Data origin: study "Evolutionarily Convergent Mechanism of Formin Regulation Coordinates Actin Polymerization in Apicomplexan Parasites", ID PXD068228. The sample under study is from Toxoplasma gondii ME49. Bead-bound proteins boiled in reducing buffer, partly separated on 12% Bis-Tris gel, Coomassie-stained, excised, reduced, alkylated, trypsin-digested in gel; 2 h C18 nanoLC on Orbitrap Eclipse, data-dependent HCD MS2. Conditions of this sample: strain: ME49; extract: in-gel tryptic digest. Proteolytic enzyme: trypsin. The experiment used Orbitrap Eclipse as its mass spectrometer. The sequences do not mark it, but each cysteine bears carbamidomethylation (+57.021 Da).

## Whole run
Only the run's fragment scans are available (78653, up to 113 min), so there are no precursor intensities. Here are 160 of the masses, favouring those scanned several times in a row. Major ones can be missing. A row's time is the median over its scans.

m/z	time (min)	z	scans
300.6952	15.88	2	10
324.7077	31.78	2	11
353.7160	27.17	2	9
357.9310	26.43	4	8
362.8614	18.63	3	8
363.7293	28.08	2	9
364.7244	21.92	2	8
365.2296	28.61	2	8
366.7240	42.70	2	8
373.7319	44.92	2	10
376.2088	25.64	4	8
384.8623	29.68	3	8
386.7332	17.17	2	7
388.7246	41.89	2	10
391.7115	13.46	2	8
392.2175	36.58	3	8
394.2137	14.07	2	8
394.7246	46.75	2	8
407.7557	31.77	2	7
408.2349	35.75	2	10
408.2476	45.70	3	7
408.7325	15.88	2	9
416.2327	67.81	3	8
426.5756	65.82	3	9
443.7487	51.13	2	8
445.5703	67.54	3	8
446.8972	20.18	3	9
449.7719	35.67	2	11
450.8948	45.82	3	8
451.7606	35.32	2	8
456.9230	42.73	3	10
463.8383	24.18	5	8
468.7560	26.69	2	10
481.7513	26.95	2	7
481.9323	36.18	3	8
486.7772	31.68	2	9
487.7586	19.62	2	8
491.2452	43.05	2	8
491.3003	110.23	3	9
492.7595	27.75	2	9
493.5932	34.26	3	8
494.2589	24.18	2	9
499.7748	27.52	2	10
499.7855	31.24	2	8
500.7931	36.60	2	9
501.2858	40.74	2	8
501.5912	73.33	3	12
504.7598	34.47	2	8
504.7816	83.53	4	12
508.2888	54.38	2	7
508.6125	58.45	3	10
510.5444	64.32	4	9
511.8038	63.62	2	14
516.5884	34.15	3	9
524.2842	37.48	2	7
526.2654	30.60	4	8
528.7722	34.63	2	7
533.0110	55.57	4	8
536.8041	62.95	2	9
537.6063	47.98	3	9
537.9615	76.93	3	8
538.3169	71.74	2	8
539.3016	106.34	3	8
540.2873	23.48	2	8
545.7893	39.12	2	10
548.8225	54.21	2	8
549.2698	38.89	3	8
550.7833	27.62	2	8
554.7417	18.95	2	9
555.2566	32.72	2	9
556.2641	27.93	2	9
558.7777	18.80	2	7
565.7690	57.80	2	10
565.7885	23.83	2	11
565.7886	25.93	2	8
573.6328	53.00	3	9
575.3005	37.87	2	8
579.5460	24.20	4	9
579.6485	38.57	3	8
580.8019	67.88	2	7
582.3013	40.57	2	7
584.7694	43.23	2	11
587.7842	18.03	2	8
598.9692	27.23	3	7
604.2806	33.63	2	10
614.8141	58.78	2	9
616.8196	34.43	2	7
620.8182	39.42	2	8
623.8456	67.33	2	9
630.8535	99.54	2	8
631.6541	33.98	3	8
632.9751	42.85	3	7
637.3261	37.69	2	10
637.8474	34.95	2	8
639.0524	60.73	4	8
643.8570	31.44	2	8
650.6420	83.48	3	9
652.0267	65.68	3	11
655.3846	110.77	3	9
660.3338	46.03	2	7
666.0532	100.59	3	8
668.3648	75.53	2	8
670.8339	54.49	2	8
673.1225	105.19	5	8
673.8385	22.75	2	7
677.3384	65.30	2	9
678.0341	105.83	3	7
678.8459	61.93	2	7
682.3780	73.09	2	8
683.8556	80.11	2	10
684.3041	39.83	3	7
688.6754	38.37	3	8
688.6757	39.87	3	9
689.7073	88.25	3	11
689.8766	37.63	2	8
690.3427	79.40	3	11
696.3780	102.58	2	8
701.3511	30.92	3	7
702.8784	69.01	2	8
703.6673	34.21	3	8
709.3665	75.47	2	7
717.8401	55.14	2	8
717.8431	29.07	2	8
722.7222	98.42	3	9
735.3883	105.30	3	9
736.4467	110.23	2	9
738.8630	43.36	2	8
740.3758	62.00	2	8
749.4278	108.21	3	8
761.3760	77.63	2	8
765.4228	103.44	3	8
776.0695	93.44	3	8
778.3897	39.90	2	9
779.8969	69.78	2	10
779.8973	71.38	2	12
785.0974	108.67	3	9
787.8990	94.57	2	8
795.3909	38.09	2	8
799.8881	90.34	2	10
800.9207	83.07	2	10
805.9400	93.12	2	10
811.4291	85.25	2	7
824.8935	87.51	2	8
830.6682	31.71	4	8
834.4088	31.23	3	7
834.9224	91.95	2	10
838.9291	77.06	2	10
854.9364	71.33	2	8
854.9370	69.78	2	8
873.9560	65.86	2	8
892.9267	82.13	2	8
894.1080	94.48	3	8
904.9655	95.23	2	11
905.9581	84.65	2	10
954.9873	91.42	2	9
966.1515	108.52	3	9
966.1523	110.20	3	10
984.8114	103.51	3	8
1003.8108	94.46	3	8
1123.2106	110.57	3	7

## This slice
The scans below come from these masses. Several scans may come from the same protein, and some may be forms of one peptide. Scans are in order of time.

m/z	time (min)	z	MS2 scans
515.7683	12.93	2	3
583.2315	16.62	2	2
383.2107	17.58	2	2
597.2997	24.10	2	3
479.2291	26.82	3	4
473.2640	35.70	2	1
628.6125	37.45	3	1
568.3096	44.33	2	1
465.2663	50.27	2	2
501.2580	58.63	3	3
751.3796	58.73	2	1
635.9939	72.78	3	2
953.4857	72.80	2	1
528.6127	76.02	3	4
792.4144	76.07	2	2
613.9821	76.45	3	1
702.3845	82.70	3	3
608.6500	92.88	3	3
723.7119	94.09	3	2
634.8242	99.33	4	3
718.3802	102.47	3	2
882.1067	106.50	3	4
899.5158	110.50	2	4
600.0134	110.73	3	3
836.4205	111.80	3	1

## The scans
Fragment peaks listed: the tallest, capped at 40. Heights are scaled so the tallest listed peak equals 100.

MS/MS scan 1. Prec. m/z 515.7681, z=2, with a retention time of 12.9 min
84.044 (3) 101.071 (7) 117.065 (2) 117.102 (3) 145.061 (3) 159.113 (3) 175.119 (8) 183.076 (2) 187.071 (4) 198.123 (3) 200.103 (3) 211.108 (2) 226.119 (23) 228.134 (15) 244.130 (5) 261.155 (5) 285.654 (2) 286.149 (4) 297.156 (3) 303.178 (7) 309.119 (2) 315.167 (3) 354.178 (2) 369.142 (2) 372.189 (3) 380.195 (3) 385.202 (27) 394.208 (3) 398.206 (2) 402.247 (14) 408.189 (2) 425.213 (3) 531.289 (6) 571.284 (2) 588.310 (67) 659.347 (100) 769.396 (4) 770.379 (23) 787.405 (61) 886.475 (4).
Putative peptide: GSVQAGEVQR 99%
Protein: Formin FRM1 (TGRH88_033580, A0A7J6K581)
Marked peaks: 84.044 = imm. E-H2O, 101.071 = imm. Q, 117.065 = a2, 145.061 = b2, 175.119 = y1, 187.071 = int(GE), 200.103 = int(QA), 226.119 = b3-H2O, 228.134 = int(VQ), 244.130 = b3, 285.654 = y5-H2O^2, 286.149 = y2-NH3, 297.156 = int(SVQ-H2O), 303.178 = y2, 315.167 = int(SVQ), 354.178 = b4-H2O, 372.189 = b4, 385.202 = y7-H2O^2, 394.208 = y7^2, 402.247 = y3, 425.213 = b5-H2O, 531.289 = y4, 571.284 = y5-NH3, 588.310 = y5, 659.347 = y6, 769.396 = y7-H2O, 770.379 = y7-NH3, 787.405 = y7, 886.475 = y8

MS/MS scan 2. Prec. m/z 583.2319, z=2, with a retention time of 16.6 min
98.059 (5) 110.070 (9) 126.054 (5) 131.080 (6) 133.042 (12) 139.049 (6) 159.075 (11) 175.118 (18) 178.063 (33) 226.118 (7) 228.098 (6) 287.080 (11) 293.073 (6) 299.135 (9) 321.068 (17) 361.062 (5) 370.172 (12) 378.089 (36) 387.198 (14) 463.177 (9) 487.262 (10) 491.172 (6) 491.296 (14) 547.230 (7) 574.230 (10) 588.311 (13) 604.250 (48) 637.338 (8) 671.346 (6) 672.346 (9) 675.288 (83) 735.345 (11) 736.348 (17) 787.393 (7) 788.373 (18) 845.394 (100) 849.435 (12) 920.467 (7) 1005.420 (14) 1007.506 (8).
Putative peptide: CCGLAGCPDR 99%
Protein: Formin FRM1 (TGRH88_033580, A0A7J6K581)
Marked peaks: 133.042 = a1, 175.118 = y1, 293.073 = a2, 321.068 = b2, 370.172 = y3-NH3, 378.089 = b3, 387.198 = y3, 463.177 = a4, 491.172 = b4, 547.230 = y4, 574.230 = precursor-H2O^2, 604.250 = y5, 675.288 = y6, 788.373 = y7, 845.394 = y8, 1005.420 = y9

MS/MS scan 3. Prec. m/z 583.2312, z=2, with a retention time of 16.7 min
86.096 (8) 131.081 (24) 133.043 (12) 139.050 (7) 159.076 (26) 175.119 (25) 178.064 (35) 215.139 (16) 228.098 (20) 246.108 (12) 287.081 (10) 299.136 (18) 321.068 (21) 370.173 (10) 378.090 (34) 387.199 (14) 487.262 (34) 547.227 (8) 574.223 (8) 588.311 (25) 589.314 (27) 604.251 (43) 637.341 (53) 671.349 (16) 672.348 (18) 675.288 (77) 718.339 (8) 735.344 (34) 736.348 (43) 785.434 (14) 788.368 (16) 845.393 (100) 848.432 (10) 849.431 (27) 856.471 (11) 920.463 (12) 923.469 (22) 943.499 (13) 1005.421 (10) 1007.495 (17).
Same precursor as scan 2 and at about the same time. Shared peaks include that scan's y1, y3, y4, y5, y6, y7, y8 and y9.
Putative peptide: CCGLAGCPDR 99%
Protein: Formin FRM1 (TGRH88_033580, A0A7J6K581)
Marked peaks: 86.096 = imm. L/I, 133.043 = a1, 175.119 = y1, 321.068 = b2, 370.173 = y3-NH3, 378.090 = b3, 387.199 = y3, 547.227 = y4, 574.223 = precursor-H2O^2, 604.251 = y5, 675.288 = y6, 788.368 = y7, 845.393 = y8, 1005.421 = y9
Probably co-isolated: SASALM[Oxidation]TPQSR [z=2] - 159.076 = b2, 246.108 = b3, 487.262 = y4, 588.311 = y5, 735.344 = y6, 848.432 = y7

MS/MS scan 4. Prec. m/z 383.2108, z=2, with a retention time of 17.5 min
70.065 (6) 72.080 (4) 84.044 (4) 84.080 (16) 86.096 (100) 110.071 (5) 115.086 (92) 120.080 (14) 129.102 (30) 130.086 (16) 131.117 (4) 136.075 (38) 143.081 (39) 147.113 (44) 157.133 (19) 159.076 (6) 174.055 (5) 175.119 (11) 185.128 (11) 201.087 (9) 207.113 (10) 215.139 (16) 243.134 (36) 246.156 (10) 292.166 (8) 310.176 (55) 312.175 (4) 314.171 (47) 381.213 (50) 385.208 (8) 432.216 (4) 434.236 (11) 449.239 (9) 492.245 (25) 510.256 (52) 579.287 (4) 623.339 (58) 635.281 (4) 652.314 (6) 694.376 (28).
Putative peptide: AALEAYK 99%
Protein: Formin FRM1 (TGRH88_033580, A0A7J6K581)
Marked peaks: 84.044 = imm. E-H2O, 84.080 = imm. K-NH3, 86.096 = imm. L/I, 115.086 = a2, 129.102 = y1-H2O, 130.086 = y1-NH3, 136.075 = imm. Y, 143.081 = b2, 147.113 = y1, 157.133 = int(AL-CO), 185.128 = int(AL), 201.087 = int(EA), 215.139 = int(LE-CO), 243.134 = int(LE), 292.166 = y2-H2O, 310.176 = y2, 312.175 = y5^2, 314.171 = int(ALE), 381.213 = y3, 385.208 = b4, 492.245 = y4-H2O, 510.256 = y4, 623.339 = y5, 694.376 = y6

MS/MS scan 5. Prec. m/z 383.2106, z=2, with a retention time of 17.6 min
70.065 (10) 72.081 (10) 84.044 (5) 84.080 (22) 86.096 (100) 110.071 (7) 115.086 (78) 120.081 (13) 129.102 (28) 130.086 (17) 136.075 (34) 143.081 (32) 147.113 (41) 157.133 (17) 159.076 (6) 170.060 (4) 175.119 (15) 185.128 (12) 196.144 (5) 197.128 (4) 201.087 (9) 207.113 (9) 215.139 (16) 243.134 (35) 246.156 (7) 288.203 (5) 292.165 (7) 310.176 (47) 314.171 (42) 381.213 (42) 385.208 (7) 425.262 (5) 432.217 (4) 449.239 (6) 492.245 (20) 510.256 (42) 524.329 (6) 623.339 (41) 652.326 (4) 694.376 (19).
The same precursor as scan 4 and at about the same time. Recurring here: that scan's b2, b4, y1, y2, y3, y4, y5 and y6.
Putative peptide: AALEAYK 99%
Protein: Formin FRM1 (TGRH88_033580, A0A7J6K581)
Marked peaks: 84.044 = imm. E-H2O, 84.080 = imm. K-NH3, 86.096 = imm. L/I, 115.086 = a2, 129.102 = y1-H2O, 130.086 = y1-NH3, 136.075 = imm. Y, 143.081 = b2, 147.113 = y1, 157.133 = int(AL-CO), 185.128 = int(AL), 201.087 = int(EA), 215.139 = int(LE-CO), 243.134 = int(LE), 292.165 = y2-H2O, 310.176 = y2, 314.171 = int(ALE), 381.213 = y3, 385.208 = b4, 492.245 = y4-H2O, 510.256 = y4, 623.339 = y5, 694.376 = y6

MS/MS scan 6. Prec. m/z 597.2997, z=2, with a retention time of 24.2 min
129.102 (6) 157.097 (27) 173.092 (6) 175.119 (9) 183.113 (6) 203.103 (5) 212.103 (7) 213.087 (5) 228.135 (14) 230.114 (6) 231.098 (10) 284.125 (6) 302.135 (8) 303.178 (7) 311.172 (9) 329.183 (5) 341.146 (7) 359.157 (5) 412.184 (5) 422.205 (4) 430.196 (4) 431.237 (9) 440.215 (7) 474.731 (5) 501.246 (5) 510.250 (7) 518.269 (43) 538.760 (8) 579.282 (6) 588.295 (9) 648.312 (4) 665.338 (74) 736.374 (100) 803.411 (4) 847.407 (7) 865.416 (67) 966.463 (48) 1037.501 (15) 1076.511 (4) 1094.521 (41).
Putative peptide: VGATEAFSQQR 99%
Protein: Formin FRM1 (TGRH88_033580, A0A7J6K581)
Marked peaks: 129.102 = a2, 157.097 = b2, 173.092 = int(AT), 175.119 = y1, 203.103 = int(TE-CO), 212.103 = int(GAT-H2O), 213.087 = int(TE-H2O), 228.135 = b3, 230.114 = int(GAT), 231.098 = int(TE), 284.125 = int(ATE-H2O), 302.135 = int(ATE), 303.178 = y2, 311.172 = b4-H2O, 329.183 = b4, 359.157 = int(GATE), 431.237 = y3, 440.215 = b5-H2O, 474.731 = y8-H2O^2, 501.246 = y4-NH3, 510.250 = y9-H2O^2, 518.269 = y4, 538.760 = y10-H2O^2, 588.295 = precursor-H2O^2, 648.312 = y5-NH3, 665.338 = y5, 736.374 = y6, 847.407 = y7-H2O, 865.416 = y7, 966.463 = y8, 1037.501 = y9, 1076.511 = y10-H2O, 1094.521 = y10

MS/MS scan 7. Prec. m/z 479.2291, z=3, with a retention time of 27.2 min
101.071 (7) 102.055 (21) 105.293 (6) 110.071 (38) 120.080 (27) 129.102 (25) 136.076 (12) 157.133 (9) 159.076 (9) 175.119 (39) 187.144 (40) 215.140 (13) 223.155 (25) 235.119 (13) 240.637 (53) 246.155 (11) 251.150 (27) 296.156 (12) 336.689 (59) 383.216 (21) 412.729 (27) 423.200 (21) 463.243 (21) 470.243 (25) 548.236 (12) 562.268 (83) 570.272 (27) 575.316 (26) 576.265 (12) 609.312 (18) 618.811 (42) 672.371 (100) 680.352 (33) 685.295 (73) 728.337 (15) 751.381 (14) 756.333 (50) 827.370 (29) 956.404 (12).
Putative peptide: HLGDFDAAEPHAR 99%
Protein: Formin FRM1 (TGRH88_033580, A0A7J6K581)
Marked peaks: 102.055 = imm. E, 110.071 = imm. H, 120.080 = imm. F, 175.119 = y1, 223.155 = a2, 235.119 = int(PH), 240.637 = y4^2, 246.155 = y2, 251.150 = b2, 296.156 = y5-H2O^2, 383.216 = y3, 423.200 = b4, 463.243 = y4-NH3, 570.272 = b5, 609.312 = y5, 680.352 = y6, 685.295 = b6, 728.337 = a7, 751.381 = y7, 756.333 = b7, 827.370 = b8, 956.404 = b9

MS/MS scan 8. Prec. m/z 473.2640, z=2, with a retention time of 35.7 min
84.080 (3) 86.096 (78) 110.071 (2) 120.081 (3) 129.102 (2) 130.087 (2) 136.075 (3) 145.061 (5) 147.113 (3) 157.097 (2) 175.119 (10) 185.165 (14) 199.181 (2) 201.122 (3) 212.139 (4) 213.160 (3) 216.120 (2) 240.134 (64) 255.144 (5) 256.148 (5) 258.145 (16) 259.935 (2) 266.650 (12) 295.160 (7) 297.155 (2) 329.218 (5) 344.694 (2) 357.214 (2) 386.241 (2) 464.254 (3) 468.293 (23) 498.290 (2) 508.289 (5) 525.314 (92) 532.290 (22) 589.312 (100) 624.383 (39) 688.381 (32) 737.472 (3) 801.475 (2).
Putative peptide: GSLVGPIM[Oxidation]R 99%
Protein: Formin FRM1 (TGRH88_033580, A0A7J6K581)
Marked peaks: 86.096 = imm. L/I, 129.102 = int(VG-CO), 145.061 = b2, 157.097 = int(VG), 175.119 = y1, 185.165 = int(LV-CO), 201.122 = int(SL), 213.160 = int(LV), 240.134 = b3-H2O, 258.145 = b3, 266.650 = y4^2, 295.160 = y5^2, 329.218 = a4, 344.694 = y6^2, 357.214 = b4, 464.254 = precursor-H2O^2, 468.293 = y4-CH4SO, 525.314 = y5-CH4SO, 532.290 = y4, 589.312 = y5, 624.383 = y6-CH4SO, 688.381 = y6, 737.472 = y7-CH4SO

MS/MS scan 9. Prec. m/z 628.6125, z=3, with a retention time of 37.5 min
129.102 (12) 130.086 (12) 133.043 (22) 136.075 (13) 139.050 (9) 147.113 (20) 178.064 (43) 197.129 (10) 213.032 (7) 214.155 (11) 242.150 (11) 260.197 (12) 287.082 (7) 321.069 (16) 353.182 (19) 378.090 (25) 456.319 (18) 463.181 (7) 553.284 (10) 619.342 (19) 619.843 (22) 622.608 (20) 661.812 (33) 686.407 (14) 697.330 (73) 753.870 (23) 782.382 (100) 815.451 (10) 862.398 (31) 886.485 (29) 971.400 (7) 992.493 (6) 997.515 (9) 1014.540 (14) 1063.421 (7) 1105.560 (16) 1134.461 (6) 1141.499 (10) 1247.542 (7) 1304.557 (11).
Relative to scan 2, this peptide measures about 718.37 Da heavier. Shared peaks include scan 2's b2 and b3. Shifted by that mass: that scan's y3 to 1105.560 (y9 here).
Putative peptide: CCGLAGCPDRGQEYLK 99%
Protein: Formin FRM1 (TGRH88_033580, A0A7J6K581)
Marked peaks: 129.102 = y1-H2O, 130.086 = y1-NH3, 133.043 = a1, 136.075 = imm. Y, 147.113 = y1, 242.150 = int(GLA), 260.197 = y2, 321.069 = b2, 378.090 = b3, 553.284 = y9^2, 622.608 = precursor-H2O^3, 661.812 = y11^2, 697.330 = y12^2, 753.870 = y13^2, 782.382 = y14^2, 862.398 = y15^2, 1105.560 = y9

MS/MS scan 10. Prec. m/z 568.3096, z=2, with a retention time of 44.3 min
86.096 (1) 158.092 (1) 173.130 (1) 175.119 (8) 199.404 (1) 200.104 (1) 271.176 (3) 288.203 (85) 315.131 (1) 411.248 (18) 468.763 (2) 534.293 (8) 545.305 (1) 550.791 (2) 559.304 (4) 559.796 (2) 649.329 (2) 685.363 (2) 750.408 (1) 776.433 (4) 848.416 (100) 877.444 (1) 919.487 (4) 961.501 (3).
Putative peptide: GQEYLKELR 70%
Protein: Formin FRM1 (TGRH88_033580, A0A7J6K581), if the peptide is right
Marked peaks: 86.096 = imm. L/I, 158.092 = a2, 175.119 = y1, 271.176 = y2-NH3, 288.203 = y2, 315.131 = b3, 411.248 = y6^2, 534.293 = int(EYLK), 559.304 = precursor-H2O^2, 559.796 = precursor-NH3^2, 848.416 = b7, 961.501 = b8

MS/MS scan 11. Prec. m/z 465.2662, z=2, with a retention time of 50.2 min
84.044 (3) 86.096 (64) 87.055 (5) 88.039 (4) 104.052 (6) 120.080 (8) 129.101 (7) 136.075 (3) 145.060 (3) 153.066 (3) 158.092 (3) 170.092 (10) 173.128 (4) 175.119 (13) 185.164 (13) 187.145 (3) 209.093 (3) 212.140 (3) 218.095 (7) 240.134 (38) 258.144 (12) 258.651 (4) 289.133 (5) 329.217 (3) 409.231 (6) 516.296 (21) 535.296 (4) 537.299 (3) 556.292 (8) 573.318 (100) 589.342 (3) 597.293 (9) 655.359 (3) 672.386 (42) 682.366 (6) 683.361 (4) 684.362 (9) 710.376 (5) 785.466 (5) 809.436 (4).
Compared with scan 8, this peptide measures about 16.00 Da lighter. The peaks in common include that scan's b2, b3 and y1. Shifted by that mass, divided by the ion's charge: that scan's y4 to 516.296, y4^2 to 258.651, y5 to 573.318, y6 to 672.386.
Putative peptide: GSLVGPIMR 99%
Protein: Formin FRM1 (TGRH88_033580, A0A7J6K581)
Marked peaks: 86.096 = imm. L/I, 104.052 = imm. M, 145.060 = b2, 158.092 = y1-NH3, 175.119 = y1, 240.134 = b3-H2O, 258.144 = b3, 258.651 = y4^2, 289.133 = y2-NH3, 516.296 = y4, 556.292 = y5-NH3, 573.318 = y5, 655.359 = y6-NH3, 672.386 = y6, 785.466 = y7

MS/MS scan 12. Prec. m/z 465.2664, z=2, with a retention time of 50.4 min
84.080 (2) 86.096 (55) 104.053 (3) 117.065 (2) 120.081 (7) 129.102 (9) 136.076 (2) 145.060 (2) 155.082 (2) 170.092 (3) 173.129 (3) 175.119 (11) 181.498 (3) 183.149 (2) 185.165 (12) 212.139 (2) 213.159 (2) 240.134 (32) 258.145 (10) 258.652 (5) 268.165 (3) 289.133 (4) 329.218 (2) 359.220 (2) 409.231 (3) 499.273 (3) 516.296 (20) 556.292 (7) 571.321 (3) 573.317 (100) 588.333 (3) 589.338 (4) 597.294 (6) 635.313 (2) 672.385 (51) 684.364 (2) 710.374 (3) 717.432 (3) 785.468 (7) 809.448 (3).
The same precursor as scan 11 and at about the same time. Shared peaks include scan 11's b2, b3, y1, y4, y4^2, y5, y6 and y7.
Putative peptide: GSLVGPIMR 99%
Protein: Formin FRM1 (TGRH88_033580, A0A7J6K581)
Marked peaks: 86.096 = imm. L/I, 104.053 = imm. M, 117.065 = a2, 145.060 = b2, 155.082 = int(GP), 175.119 = y1, 185.165 = int(LV-CO), 213.159 = int(LV), 240.134 = b3-H2O, 258.145 = b3, 258.652 = y4^2, 268.165 = int(GPI), 289.133 = y2-NH3, 499.273 = y4-NH3, 516.296 = y4, 556.292 = y5-NH3, 573.317 = y5, 672.385 = y6, 785.468 = y7
Probably co-isolated: EGVNSVVIGMPHR [z=3] - 409.231 = y3, 597.294 = y5, 710.374 = y6, 809.448 = y7

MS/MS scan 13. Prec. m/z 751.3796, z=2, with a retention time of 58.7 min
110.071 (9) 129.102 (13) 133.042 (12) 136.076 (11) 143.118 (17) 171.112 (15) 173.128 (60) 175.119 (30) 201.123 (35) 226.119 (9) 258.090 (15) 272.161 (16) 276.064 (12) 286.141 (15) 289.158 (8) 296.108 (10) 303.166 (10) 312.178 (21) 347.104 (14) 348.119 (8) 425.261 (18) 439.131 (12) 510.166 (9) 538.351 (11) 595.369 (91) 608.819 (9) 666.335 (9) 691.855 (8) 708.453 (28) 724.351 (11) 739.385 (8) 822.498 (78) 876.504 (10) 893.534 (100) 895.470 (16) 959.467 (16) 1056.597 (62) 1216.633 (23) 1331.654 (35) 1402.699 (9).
Putative peptide: VADCYANIGLLHR 99%
Protein: Formin FRM1 (TGRH88_033580, A0A7J6K581)
Marked peaks: 110.071 = imm. H, 133.042 = imm. C(cam), 136.076 = imm. Y, 143.118 = a2, 171.112 = b2, 175.119 = y1, 276.064 = int(DC), 286.141 = b3, 312.178 = y2, 347.104 = int(ADC), 425.261 = y3, 439.131 = int(DCY), 510.166 = int(ADCY), 538.351 = y4, 595.369 = y5, 608.819 = y10^2, 666.335 = y11^2, 708.453 = y6, 822.498 = y7, 876.504 = y8-NH3, 893.534 = y8, 1056.597 = y9, 1216.633 = y10, 1331.654 = y11, 1402.699 = y12

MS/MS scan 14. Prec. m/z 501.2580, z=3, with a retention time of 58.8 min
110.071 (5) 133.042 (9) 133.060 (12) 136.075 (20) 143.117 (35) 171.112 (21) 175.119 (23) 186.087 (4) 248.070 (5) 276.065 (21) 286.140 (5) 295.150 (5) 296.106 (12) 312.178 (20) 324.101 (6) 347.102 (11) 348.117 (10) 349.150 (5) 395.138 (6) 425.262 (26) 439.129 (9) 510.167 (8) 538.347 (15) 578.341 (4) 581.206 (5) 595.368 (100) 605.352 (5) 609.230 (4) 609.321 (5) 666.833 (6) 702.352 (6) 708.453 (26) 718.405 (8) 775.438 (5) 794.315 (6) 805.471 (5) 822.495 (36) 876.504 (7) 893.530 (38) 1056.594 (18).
Same neutral mass as scan 13, in a different charge state and at about the same time. Shared peaks include that scan's y2, y3, y4, y5, y6, y7, y8 and y9.
Putative peptide: VADCYANIGLLHR 99%
Protein: Formin FRM1 (TGRH88_033580, A0A7J6K581)
Marked peaks: 110.071 = imm. H, 133.042 = imm. C(cam), 136.075 = imm. Y, 143.117 = a2, 171.112 = b2, 175.119 = y1, 186.087 = int(AN), 248.070 = int(DC-CO), 276.065 = int(DC), 286.140 = b3, 295.150 = y2-NH3, 296.106 = int(CY-CO), 312.178 = y2, 324.101 = int(CY), 347.102 = int(ADC), 349.150 = int(YAN), 395.138 = int(CYA), 425.262 = y3, 439.129 = int(DCY), 510.167 = int(ADCY), 538.347 = y4, 578.341 = y5-NH3, 595.368 = y5, 609.230 = b5, 708.453 = y6, 794.315 = b7, 805.471 = y7-NH3, 822.495 = y7, 876.504 = y8-NH3, 893.530 = y8, 1056.594 = y9

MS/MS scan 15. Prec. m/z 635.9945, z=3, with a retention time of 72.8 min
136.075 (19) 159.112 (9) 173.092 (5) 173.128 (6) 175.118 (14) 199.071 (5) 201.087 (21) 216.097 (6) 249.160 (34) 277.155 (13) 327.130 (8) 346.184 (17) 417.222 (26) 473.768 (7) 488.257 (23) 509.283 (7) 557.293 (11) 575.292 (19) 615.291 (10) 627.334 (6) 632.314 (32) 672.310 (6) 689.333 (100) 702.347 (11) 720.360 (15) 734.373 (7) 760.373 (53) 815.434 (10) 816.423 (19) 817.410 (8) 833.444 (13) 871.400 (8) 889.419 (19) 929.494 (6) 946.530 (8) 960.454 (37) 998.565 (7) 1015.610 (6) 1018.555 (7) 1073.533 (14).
Putative peptide: YIVENTLIAEAGGSAAGNR 99%
Protein: Formin FRM1 (TGRH88_033580, A0A7J6K581)
Marked peaks: 136.075 = imm. Y, 173.092 = int(AE-CO), 175.118 = y1, 201.087 = int(AE), 216.097 = int(NT), 249.160 = a2, 277.155 = b2, 346.184 = y3, 417.222 = y4, 488.257 = y5, 575.292 = y6, 615.291 = y7-NH3, 632.314 = y7, 672.310 = y8-NH3, 689.333 = y8, 702.347 = b6-H2O, 720.360 = b6, 760.373 = y9, 815.434 = b7-H2O, 816.423 = b7-NH3, 833.444 = b7, 871.400 = y10-H2O, 889.419 = y10, 929.494 = b8-NH3, 946.530 = b8, 960.454 = y11, 1073.533 = y12

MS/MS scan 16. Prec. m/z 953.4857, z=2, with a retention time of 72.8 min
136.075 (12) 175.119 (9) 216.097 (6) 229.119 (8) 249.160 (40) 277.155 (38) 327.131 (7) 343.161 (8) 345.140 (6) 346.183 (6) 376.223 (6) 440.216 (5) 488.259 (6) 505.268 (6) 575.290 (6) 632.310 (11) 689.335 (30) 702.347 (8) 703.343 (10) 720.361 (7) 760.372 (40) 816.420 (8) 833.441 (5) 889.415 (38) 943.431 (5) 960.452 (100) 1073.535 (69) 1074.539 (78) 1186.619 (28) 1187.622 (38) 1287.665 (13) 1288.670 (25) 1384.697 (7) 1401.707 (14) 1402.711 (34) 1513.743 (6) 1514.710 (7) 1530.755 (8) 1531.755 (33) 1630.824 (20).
Same neutral mass as scan 15, in a different charge state and at about the same time. The peaks in common include that scan's y5, y6, y7, y8, y9, y10, y11 and y12.
Putative peptide: YIVENTLIAEAGGSAAGNR 99%
Protein: Formin FRM1 (TGRH88_033580, A0A7J6K581)
Marked peaks: 136.075 = imm. Y, 175.119 = y1, 216.097 = int(NT), 229.119 = int(VE), 249.160 = a2, 277.155 = b2, 327.131 = int(ENT-H2O), 343.161 = int(VEN), 345.140 = int(ENT), 346.183 = y3, 376.223 = b3, 488.259 = y5, 505.268 = b4, 575.290 = y6, 632.310 = y7, 689.335 = y8, 702.347 = b6-H2O, 720.361 = b6, 760.372 = y9, 816.420 = b7-NH3, 833.441 = b7, 889.415 = y10, 943.431 = y11-NH3, 960.452 = y11, 1073.535 = y12, 1074.539 = y12 iso1, 1186.619 = y13, 1187.622 = y13 iso1, 1287.665 = y14, 1384.697 = y15-NH3, 1401.707 = y15, 1530.755 = y16

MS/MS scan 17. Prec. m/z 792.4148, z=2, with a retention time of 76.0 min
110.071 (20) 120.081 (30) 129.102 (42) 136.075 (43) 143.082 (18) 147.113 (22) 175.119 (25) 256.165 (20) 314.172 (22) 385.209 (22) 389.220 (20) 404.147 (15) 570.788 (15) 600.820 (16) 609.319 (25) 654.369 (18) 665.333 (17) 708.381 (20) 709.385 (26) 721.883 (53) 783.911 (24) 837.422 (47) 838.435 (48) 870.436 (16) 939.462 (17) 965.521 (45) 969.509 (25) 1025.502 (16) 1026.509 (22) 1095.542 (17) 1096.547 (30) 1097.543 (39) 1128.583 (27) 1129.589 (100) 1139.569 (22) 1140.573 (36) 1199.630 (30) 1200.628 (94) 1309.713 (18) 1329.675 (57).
Compared with scan 4, the neutral mass is about 818.41 Da heavier. The peaks in common include scan 4's b2 and b4. Moved by the same mass: scan 4's y1 to 965.521 (y7 here), y2 to 1128.583 (y8 here), y3 to 1199.630 (y9 here).
Putative peptide: AALEAYKEVWTFR 99%
Protein: Formin FRM1 (TGRH88_033580, A0A7J6K581)
Marked peaks: 120.081 = imm. F, 136.075 = imm. Y, 143.082 = b2, 175.119 = y1, 256.165 = b3, 314.172 = int(ALE), 385.209 = b4, 609.319 = y4, 708.381 = y5, 837.422 = y6, 965.521 = y7, 1128.583 = y8, 1199.630 = y9

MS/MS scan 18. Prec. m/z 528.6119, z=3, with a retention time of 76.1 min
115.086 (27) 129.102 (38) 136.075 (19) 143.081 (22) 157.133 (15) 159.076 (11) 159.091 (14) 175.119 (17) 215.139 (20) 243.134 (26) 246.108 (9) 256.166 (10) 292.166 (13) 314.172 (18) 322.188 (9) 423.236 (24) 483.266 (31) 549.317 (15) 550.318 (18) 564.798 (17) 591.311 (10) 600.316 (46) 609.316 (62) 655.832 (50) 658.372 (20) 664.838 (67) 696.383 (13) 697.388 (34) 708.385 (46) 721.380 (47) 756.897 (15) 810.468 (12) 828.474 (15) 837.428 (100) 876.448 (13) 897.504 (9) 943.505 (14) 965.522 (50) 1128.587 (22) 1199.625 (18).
The same neutral mass as scan 17, in a different charge state and at about the same time. The peaks in common include that scan's b3, y1, y4, y5, y6, y7, y8 and y9.
Putative peptide: AALEAYKEVWTFR 99%
Protein: Formin FRM1 (TGRH88_033580, A0A7J6K581)
Marked peaks: 115.086 = a2, 136.075 = imm. Y, 143.081 = b2, 159.091 = imm. W, 175.119 = y1, 215.139 = int(LE-CO), 243.134 = int(LE), 256.166 = b3, 292.166 = int(YK), 314.172 = int(ALE), 322.188 = y2, 423.236 = y3, 483.266 = y7^2, 564.798 = y8^2, 591.311 = y4-H2O, 600.316 = y9^2, 609.316 = y4, 655.832 = y10-H2O^2, 664.838 = y10^2, 708.385 = y5, 721.380 = y11^2, 756.897 = y12^2, 837.428 = y6, 876.448 = b8, 965.522 = y7, 1128.587 = y8, 1199.625 = y9

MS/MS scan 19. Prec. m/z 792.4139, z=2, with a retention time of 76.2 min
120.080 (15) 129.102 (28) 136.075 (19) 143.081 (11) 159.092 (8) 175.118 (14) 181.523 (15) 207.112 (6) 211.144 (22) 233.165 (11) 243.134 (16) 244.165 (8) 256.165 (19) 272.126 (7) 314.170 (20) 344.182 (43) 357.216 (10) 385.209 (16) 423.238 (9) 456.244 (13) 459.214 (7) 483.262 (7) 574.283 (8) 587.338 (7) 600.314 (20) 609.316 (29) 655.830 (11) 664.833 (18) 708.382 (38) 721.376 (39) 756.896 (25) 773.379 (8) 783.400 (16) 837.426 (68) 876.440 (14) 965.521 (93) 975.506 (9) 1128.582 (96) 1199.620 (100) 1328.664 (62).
Same neutral mass as scan 18, in a different charge state and at about the same time. The peaks in common include scan 18's y7, y7^2, y8, y9, y9^2, y10^2, y11^2 and y12^2.
Putative peptide: AALEAYKEVWTFR 99%
Protein: Formin FRM1 (TGRH88_033580, A0A7J6K581)
Marked peaks: 120.080 = imm. F, 136.075 = imm. Y, 143.081 = b2, 159.092 = imm. W, 175.118 = y1, 243.134 = int(LE), 256.165 = b3, 314.170 = int(ALE), 385.209 = b4, 423.238 = y3, 456.244 = b5, 483.262 = y7^2, 600.314 = y9^2, 609.316 = y4, 655.830 = y10-H2O^2, 664.833 = y10^2, 708.382 = y5, 721.376 = y11^2, 756.896 = y12^2, 783.400 = precursor-H2O^2, 837.426 = y6, 876.440 = b8, 965.521 = y7, 975.506 = b9, 1128.582 = y8, 1199.620 = y9, 1328.664 = y10

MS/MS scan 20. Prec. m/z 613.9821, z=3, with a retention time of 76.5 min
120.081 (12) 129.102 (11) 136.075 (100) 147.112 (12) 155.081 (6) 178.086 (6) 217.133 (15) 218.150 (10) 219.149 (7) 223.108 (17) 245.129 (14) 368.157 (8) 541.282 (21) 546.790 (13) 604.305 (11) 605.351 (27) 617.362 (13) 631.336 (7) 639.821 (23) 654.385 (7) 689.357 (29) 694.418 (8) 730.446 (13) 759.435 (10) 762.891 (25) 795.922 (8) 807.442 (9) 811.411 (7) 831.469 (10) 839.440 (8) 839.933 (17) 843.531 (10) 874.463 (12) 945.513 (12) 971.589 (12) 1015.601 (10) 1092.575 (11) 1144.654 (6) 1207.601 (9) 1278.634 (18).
Putative peptide: YSDAM[Oxidation]LQALHSYLLAK 90%
Protein: Formin FRM1 (TGRH88_033580, A0A7J6K581)
Marked peaks: 129.102 = y1-H2O, 136.075 = imm. Y, 147.112 = y1, 218.150 = y2, 223.108 = a2, 694.418 = y6, 831.469 = y7, 1015.601 = y9

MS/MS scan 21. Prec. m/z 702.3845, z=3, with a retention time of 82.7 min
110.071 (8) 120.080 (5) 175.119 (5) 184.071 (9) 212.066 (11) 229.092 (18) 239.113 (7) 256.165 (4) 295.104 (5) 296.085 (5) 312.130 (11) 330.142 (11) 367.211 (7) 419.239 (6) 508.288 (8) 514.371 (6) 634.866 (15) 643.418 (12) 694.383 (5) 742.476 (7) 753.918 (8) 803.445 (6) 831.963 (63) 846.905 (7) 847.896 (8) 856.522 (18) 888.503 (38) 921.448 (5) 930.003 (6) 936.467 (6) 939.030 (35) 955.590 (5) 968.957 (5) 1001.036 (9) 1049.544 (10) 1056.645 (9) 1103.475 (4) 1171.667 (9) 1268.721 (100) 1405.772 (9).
Putative peptide: NNTLGVTHPDTVNVELLLR 99%
Protein: Formin FRM1 (TGRH88_033580, A0A7J6K581)
Marked peaks: 110.071 = imm. H, 175.119 = y1, 212.066 = b2-NH3, 229.092 = b2, 239.113 = int(TH), 312.130 = b3-H2O, 330.142 = b3, 514.371 = y4, 634.866 = y11^2, 643.418 = y5, 694.383 = y12-H2O^2, 742.476 = y6, 753.918 = y13^2, 803.445 = y14^2, 831.963 = y15^2, 856.522 = y7, 888.503 = y16^2, 939.030 = y17^2, 955.590 = y8, 1056.645 = y9, 1171.667 = y10, 1268.721 = y11, 1405.772 = y12

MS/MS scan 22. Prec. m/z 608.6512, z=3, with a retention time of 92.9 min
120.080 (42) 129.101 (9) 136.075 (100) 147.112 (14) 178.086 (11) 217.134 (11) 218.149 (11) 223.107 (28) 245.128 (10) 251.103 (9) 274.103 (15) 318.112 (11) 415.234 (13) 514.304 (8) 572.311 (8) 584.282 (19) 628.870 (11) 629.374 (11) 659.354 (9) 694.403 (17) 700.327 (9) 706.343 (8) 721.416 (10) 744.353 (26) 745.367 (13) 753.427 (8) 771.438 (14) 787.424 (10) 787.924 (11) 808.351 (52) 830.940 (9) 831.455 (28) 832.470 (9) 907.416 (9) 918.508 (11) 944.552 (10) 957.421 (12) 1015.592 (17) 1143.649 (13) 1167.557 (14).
Relative to scan 20, the neutral mass is about 15.99 Da lighter. Recurring here: that scan's y1, y2 and y9.
Putative peptide: YSDAMLQALHSYLLAK 99%
Protein: Formin FRM1 (TGRH88_033580, A0A7J6K581)
Marked peaks: 129.101 = y1-H2O, 136.075 = imm. Y, 147.112 = y1, 218.149 = y2, 223.107 = a2, 251.103 = b2, 274.103 = int(SDA), 318.112 = int(DAM), 628.870 = y11^2, 629.374 = y11^2 iso1, 787.424 = y14^2, 787.924 = y14^2 iso1, 830.940 = y15^2, 944.552 = y8, 1015.592 = y9, 1143.649 = y10
Probably co-isolated: VPFVAISGFVGDNM[Oxidation]VEK [z=3] - 514.304 = b5, 771.438 = b8, 808.351 = y7, 907.416 = y8, 918.508 = b9

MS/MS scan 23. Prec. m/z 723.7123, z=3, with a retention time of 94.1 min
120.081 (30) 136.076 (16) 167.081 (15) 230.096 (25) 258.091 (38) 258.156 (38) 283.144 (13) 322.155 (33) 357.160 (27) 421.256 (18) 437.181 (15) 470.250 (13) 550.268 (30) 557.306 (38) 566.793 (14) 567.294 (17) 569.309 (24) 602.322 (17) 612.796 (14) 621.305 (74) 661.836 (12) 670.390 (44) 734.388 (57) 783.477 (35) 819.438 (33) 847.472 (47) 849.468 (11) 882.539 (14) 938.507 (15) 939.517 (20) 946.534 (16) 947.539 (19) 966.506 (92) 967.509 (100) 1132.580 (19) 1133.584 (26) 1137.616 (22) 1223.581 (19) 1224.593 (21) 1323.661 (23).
Putative peptide: LLGHPTEAFPCVLIALDM[Oxidation]R 99%
Protein: Formin FRM1 (TGRH88_033580, A0A7J6K581)
Marked peaks: 120.081 = imm. F, 230.096 = int(PC-CO), 258.091 = int(PC), 258.156 = y2-CH4SO, 322.155 = y2, 357.160 = int(PCV), 421.256 = b4, 437.181 = y3, 550.268 = y4, 557.306 = y5-CH4SO, 602.322 = y10^2, 621.305 = y5, 661.836 = b12^2, 670.390 = y6-CH4SO, 734.388 = y6, 783.477 = y7-CH4SO, 819.438 = b8, 847.472 = y7, 882.539 = y8-CH4SO, 938.507 = a9, 946.534 = y8, 966.506 = b9, 967.509 = b9 iso1, 1223.581 = b11, 1224.593 = b11 iso1

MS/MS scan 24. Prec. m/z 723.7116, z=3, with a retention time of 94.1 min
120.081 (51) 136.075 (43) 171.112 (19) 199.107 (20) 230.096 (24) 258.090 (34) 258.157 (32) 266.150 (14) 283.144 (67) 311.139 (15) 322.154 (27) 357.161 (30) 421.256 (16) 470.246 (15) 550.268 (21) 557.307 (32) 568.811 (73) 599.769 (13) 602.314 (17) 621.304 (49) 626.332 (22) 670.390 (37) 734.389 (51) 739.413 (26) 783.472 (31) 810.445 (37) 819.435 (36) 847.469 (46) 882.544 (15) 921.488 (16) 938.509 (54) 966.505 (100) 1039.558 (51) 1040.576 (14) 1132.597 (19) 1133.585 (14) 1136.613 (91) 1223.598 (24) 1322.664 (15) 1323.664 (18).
The same precursor as scan 23 and at about the same time. Recurring here: scan 23's b9, b11, y2, y4, y5, y6, y7 and y10^2.
Putative peptide: LLGHPTEAFPCVLIALDM[Oxidation]R 99%
Protein: Formin FRM1 (TGRH88_033580, A0A7J6K581)
Marked peaks: 120.081 = imm. F, 258.157 = y2-CH4SO, 322.154 = y2, 357.161 = int(PCV), 421.256 = b4, 470.246 = int(PCVL), 550.268 = y4, 557.307 = y5-CH4SO, 602.314 = y10^2, 621.304 = y5, 670.390 = y6-CH4SO, 734.389 = y6, 783.472 = y7-CH4SO, 810.445 = b15^2, 819.435 = b8, 847.469 = y7, 882.544 = y8-CH4SO, 938.509 = a9, 966.505 = b9, 1223.598 = b11, 1322.664 = b12, 1323.664 = b12 iso1

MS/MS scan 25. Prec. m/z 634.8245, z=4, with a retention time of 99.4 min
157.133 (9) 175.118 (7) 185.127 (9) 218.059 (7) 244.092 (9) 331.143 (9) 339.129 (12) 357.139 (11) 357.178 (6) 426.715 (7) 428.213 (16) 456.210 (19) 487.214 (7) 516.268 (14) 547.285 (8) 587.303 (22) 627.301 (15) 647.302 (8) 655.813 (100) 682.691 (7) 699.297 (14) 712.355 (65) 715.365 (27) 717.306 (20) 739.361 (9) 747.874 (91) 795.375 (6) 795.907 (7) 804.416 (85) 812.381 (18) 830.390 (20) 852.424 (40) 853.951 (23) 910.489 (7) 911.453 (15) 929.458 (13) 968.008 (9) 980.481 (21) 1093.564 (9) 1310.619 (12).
Putative peptide: ETSGVQDLVLALGCLQHQAGHFR 99%
Protein: Formin FRM1 (TGRH88_033580, A0A7J6K581)
Marked peaks: 157.133 = int(LA-CO), 175.118 = y1, 185.127 = int(LA), 218.059 = int(GC), 244.092 = int(QD), 331.143 = int(LGC), 357.139 = b4-H2O, 357.178 = int(QDL), 426.715 = y7^2, 456.210 = b5-H2O, 516.268 = y4, 547.285 = y9^2, 587.303 = y5, 627.301 = y10^2, 647.302 = y11-NH3^2, 655.813 = y11^2, 699.297 = b7-H2O, 712.355 = y12^2, 715.365 = y6, 717.306 = b7, 739.361 = y13-NH3^2, 747.874 = y13^2, 795.907 = y14-NH3^2, 804.416 = y14^2, 812.381 = b8-H2O, 830.390 = b8, 852.424 = y7, 853.951 = y15^2, 910.489 = y16^2, 929.458 = b9, 968.008 = y17^2, 980.481 = y8, 1093.564 = y9, 1310.619 = y11

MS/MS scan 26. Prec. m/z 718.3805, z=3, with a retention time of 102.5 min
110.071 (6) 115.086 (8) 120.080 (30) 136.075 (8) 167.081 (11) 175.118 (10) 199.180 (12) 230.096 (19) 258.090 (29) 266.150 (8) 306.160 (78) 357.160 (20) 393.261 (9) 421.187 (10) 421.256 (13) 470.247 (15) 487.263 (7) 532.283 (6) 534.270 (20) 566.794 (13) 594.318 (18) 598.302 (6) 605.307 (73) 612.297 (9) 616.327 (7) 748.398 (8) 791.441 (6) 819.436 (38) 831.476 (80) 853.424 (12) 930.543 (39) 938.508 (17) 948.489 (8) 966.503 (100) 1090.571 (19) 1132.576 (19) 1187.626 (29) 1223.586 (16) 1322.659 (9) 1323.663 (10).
Relative to scan 24, the neutral mass is about 15.99 Da lighter. The peaks in common include scan 24's b4, b8, b9, b11 and b12. Shifted by that mass, divided by the ion's charge: that scan's y2 to 306.160, y4 to 534.270, y5 to 605.307, y7 to 831.476, y10^2 to 594.318.
Putative peptide: LLGHPTEAFPCVLIALDMR 99%
Protein: Formin FRM1 (TGRH88_033580, A0A7J6K581)
Marked peaks: 110.071 = imm. H, 120.080 = imm. F, 175.118 = y1, 199.180 = a2, 230.096 = int(PC-CO), 258.090 = int(PC), 306.160 = y2, 357.160 = int(PCV), 393.261 = a4, 421.187 = y3, 421.256 = b4, 470.247 = int(PCVL), 532.283 = b10^2, 534.270 = y4, 594.318 = y10^2, 605.307 = y5, 612.297 = b11^2, 748.398 = b7, 791.441 = a8, 819.436 = b8, 831.476 = y7, 930.543 = y8, 938.508 = a9, 948.489 = b9-H2O, 966.503 = b9, 1090.571 = y9, 1187.626 = y10, 1223.586 = b11, 1322.659 = b12, 1323.663 = b12 iso1

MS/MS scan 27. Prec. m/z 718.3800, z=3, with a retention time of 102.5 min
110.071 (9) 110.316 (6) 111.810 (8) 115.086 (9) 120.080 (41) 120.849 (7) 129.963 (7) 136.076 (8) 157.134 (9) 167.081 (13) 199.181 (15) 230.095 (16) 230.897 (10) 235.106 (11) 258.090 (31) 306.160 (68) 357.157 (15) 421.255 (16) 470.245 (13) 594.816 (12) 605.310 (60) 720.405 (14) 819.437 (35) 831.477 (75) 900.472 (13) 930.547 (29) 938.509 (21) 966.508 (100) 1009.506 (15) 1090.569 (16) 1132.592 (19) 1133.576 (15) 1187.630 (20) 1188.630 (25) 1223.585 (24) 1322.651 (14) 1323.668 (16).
The same precursor as scan 26 and at about the same time. Shared peaks include scan 26's b11, b12, y2, y5, y7, y8, y9 and y10.
Putative peptide: LLGHPTEAFPCVLIALDMR 90%
Protein: Formin FRM1 (TGRH88_033580, A0A7J6K581)
Marked peaks: 110.071 = imm. H, 120.080 = imm. F, 199.181 = a2, 230.095 = int(PC-CO), 258.090 = int(PC), 306.160 = y2, 357.157 = int(PCV), 421.255 = b4, 470.245 = int(PCVL), 605.310 = y5, 819.437 = b8, 831.477 = y7, 930.547 = y8, 938.509 = a9, 966.508 = b9, 1090.569 = y9, 1187.630 = y10, 1188.630 = y10 iso1, 1223.585 = b11, 1322.651 = b12

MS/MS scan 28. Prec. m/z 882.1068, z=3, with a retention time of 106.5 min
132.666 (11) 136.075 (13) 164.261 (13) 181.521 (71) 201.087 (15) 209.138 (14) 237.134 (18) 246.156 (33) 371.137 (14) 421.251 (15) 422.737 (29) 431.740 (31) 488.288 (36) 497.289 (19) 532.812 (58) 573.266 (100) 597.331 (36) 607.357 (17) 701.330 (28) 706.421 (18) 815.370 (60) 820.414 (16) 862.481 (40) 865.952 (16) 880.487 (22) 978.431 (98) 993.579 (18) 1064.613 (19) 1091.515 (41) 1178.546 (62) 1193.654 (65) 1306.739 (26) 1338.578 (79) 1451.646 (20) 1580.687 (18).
Putative peptide: HVLASVVSSLAELCSLYNQPDDAR 99%
Protein: Formin FRM1 (TGRH88_033580, A0A7J6K581)
Marked peaks: 136.075 = imm. Y, 201.087 = int(AE), 209.138 = a2, 237.134 = b2, 246.156 = y2, 421.251 = b4, 431.740 = b9-H2O^2, 488.288 = b10-H2O^2, 497.289 = b10^2, 532.812 = b11^2, 573.266 = y5, 597.331 = b12^2, 607.357 = b6, 701.330 = y6, 706.421 = b7, 815.370 = y7, 862.481 = b9-H2O, 880.487 = b9, 978.431 = y8, 993.579 = b10, 1064.613 = b11, 1091.515 = y9, 1178.546 = y10, 1193.654 = b12, 1306.739 = b13, 1338.578 = y11, 1451.646 = y12, 1580.687 = y13

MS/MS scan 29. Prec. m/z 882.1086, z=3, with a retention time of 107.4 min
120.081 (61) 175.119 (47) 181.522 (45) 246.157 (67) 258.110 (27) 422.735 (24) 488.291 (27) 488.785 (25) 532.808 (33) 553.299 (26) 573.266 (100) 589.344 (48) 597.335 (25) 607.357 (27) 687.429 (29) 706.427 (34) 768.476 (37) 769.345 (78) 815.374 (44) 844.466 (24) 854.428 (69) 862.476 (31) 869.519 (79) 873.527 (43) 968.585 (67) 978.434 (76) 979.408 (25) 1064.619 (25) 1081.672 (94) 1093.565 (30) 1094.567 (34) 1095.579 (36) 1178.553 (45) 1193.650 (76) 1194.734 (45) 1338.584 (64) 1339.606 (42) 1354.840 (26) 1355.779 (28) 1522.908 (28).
Same precursor as scan 28. Shared peaks include scan 28's b12, b12^2, y2, y5, y7, y8, y10 and y11.
Putative peptide: HVLASVVSSLAELCSLYNQPDDAR 90%
Protein: Formin FRM1 (TGRH88_033580, A0A7J6K581)
Marked peaks: 175.119 = y1, 246.157 = y2, 488.291 = b10-H2O^2, 532.808 = b11^2, 573.266 = y5, 589.344 = b6-H2O, 597.335 = b12^2, 607.357 = b6, 706.427 = b7, 815.374 = y7, 862.476 = b9-H2O, 978.434 = y8, 1064.619 = b11, 1178.553 = y10, 1193.650 = b12, 1338.584 = y11

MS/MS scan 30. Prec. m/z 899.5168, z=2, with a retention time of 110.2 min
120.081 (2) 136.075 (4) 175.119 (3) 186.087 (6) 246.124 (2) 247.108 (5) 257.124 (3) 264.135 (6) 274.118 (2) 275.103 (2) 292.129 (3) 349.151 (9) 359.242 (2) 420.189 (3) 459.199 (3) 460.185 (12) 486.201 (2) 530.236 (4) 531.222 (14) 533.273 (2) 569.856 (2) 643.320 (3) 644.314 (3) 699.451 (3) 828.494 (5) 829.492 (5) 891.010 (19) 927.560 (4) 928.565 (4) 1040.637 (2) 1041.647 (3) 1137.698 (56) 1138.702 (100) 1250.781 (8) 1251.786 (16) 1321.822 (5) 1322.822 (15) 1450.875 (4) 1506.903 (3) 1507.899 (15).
Putative peptide: QYGQALPLVEQVLAIR 99%
Protein: Formin FRM1 (TGRH88_033580, A0A7J6K581)
Marked peaks: 136.075 = imm. Y, 175.119 = y1, 186.087 = int(GQ), 257.124 = int(GQA), 264.135 = a2, 274.118 = b2-H2O, 275.103 = b2-NH3, 292.129 = b2, 349.151 = b3, 359.242 = y3, 420.189 = int(YGQA), 459.199 = b4-H2O, 460.185 = b4-NH3, 530.236 = b5-H2O, 531.222 = b5-NH3, 643.320 = b6-H2O, 699.451 = y6, 828.494 = y7, 829.492 = y7 iso1, 891.010 = precursor-NH3^2, 927.560 = y8, 928.565 = y8 iso1, 1040.637 = y9, 1041.647 = y9 iso1, 1137.698 = y10, 1250.781 = y11, 1321.822 = y12, 1506.903 = y14

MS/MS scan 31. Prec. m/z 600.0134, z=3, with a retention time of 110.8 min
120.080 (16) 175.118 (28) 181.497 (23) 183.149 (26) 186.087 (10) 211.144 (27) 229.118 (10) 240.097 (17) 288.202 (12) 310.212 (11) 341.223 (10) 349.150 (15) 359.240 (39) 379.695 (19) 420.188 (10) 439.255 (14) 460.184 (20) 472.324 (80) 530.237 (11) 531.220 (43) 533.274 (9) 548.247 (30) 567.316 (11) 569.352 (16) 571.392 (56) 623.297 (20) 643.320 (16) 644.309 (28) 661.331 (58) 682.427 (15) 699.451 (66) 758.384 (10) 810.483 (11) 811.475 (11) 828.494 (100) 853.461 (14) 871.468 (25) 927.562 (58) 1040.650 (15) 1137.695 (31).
Same neutral mass as scan 30, at another charge. Shared peaks include scan 30's b3, y1, y3, y6, y7, y8, y9 and y10.
Putative peptide: QYGQALPLVEQVLAIR 99%
Protein: Formin FRM1 (TGRH88_033580, A0A7J6K581)
Marked peaks: 175.118 = y1, 183.149 = int(LP-CO), 186.087 = int(GQ), 211.144 = int(LP), 229.118 = int(VE), 288.202 = y2, 310.212 = int(PLV), 349.150 = b3, 359.240 = y3, 420.188 = int(YGQA), 439.255 = int(PLVE), 460.184 = b4-NH3, 472.324 = y4, 530.237 = b5-H2O, 531.220 = b5-NH3, 548.247 = b5, 567.316 = int(PLVEQ), 569.352 = y10^2, 571.392 = y5, 643.320 = b6-H2O, 644.309 = b6-NH3, 661.331 = b6, 682.427 = y6-NH3, 699.451 = y6, 758.384 = b7, 810.483 = y7-H2O, 811.475 = y7-NH3, 828.494 = y7, 853.461 = b8-H2O, 871.468 = b8, 927.562 = y8, 1040.650 = y9, 1137.695 = y10

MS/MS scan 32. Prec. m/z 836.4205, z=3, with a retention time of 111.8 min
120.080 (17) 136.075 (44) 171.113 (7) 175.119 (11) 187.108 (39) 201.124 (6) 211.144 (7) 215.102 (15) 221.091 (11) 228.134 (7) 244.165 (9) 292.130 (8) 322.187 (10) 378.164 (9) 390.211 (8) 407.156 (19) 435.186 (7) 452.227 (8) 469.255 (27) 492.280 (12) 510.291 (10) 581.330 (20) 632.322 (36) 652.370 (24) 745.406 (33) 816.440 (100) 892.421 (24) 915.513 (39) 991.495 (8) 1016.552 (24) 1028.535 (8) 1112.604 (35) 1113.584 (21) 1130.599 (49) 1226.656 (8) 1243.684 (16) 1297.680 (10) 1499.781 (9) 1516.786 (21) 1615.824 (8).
Putative peptide: DVYGADSLAVSDALNTVALYFFR 99%
Protein: Formin FRM1 (TGRH88_033580, A0A7J6K581)
Marked peaks: 120.080 = imm. F, 136.075 = imm. Y, 171.113 = int(AV), 175.119 = y1, 187.108 = a2, 201.124 = int(SL), 215.102 = b2, 221.091 = int(YG), 228.134 = int(LN), 292.130 = int(YGA), 322.187 = y2, 378.164 = b3, 407.156 = int(YGAD), 435.186 = b4, 452.227 = y3-NH3, 469.255 = y3, 632.322 = y4, 745.406 = y5, 816.440 = y6, 892.421 = b9, 915.513 = y7, 1016.552 = y8, 1028.535 = y19-NH3^2, 1112.604 = y9-H2O, 1113.584 = y9-NH3, 1130.599 = y9, 1226.656 = y10-NH3, 1243.684 = y10, 1297.680 = y11-NH3, 1516.786 = y13, 1615.824 = y14

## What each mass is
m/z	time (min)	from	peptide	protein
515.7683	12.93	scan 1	GSVQAGEVQR	Formin FRM1 (A0A7J6K581)
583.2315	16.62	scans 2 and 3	CCGLAGCPDR	Formin FRM1 (A0A7J6K581)
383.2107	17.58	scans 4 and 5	AALEAYK	Formin FRM1 (A0A7J6K581)
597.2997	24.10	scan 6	VGATEAFSQQR	Formin FRM1 (A0A7J6K581)
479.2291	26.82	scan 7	HLGDFDAAEPHAR	Formin FRM1 (A0A7J6K581)
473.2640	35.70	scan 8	GSLVGPIM[Oxidation]R	Formin FRM1 (A0A7J6K581)
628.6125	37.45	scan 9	CCGLAGCPDRGQEYLK	Formin FRM1 (A0A7J6K581)
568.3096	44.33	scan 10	GQEYLKELR (uncertain)	Formin FRM1 (A0A7J6K581), if the peptide is right
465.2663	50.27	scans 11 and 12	GSLVGPIMR	Formin FRM1 (A0A7J6K581)
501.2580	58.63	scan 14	VADCYANIGLLHR	Formin FRM1 (A0A7J6K581)
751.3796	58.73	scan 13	VADCYANIGLLHR	Formin FRM1 (A0A7J6K581)
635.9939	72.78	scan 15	YIVENTLIAEAGGSAAGNR	Formin FRM1 (A0A7J6K581)
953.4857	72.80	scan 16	YIVENTLIAEAGGSAAGNR	Formin FRM1 (A0A7J6K581)
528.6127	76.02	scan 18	AALEAYKEVWTFR	Formin FRM1 (A0A7J6K581)
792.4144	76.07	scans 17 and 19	AALEAYKEVWTFR	Formin FRM1 (A0A7J6K581)
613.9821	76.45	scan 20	YSDAM[Oxidation]LQALHSYLLAK	Formin FRM1 (A0A7J6K581)
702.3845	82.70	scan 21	NNTLGVTHPDTVNVELLLR	Formin FRM1 (A0A7J6K581)
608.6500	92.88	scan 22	YSDAMLQALHSYLLAK	Formin FRM1 (A0A7J6K581)
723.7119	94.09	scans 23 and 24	LLGHPTEAFPCVLIALDM[Oxidation]R	Formin FRM1 (A0A7J6K581)
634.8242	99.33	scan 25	ETSGVQDLVLALGCLQHQAGHFR	Formin FRM1 (A0A7J6K581)
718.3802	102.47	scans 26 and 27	LLGHPTEAFPCVLIALDMR	Formin FRM1 (A0A7J6K581)
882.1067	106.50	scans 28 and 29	HVLASVVSSLAELCSLYNQPDDAR	Formin FRM1 (A0A7J6K581)
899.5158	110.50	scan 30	QYGQALPLVEQVLAIR	Formin FRM1 (A0A7J6K581)
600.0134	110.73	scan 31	QYGQALPLVEQVLAIR	Formin FRM1 (A0A7J6K581)
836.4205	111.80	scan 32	DVYGADSLAVSDALNTVALYFFR	Formin FRM1 (A0A7J6K581)

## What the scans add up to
- Scans 1, 2, 3, 4, 5, 6, 7, 8, 9, 11, 12, 13, 14, 15, 16, 17, 18, 19, 20, 21, 22, 23, 24, 25, 26, 27, 28, 29, 30, 31 and 32: 17 peptides of Formin FRM1 (TGRH88_033580, A0A7J6K581). These scans cover residues 658-667, 674-700, 725-740, 744-771, 775-798, 810-832, 835-850, 853-897 and 905-959 of its 5011 residues. Scan 10 may belong here too.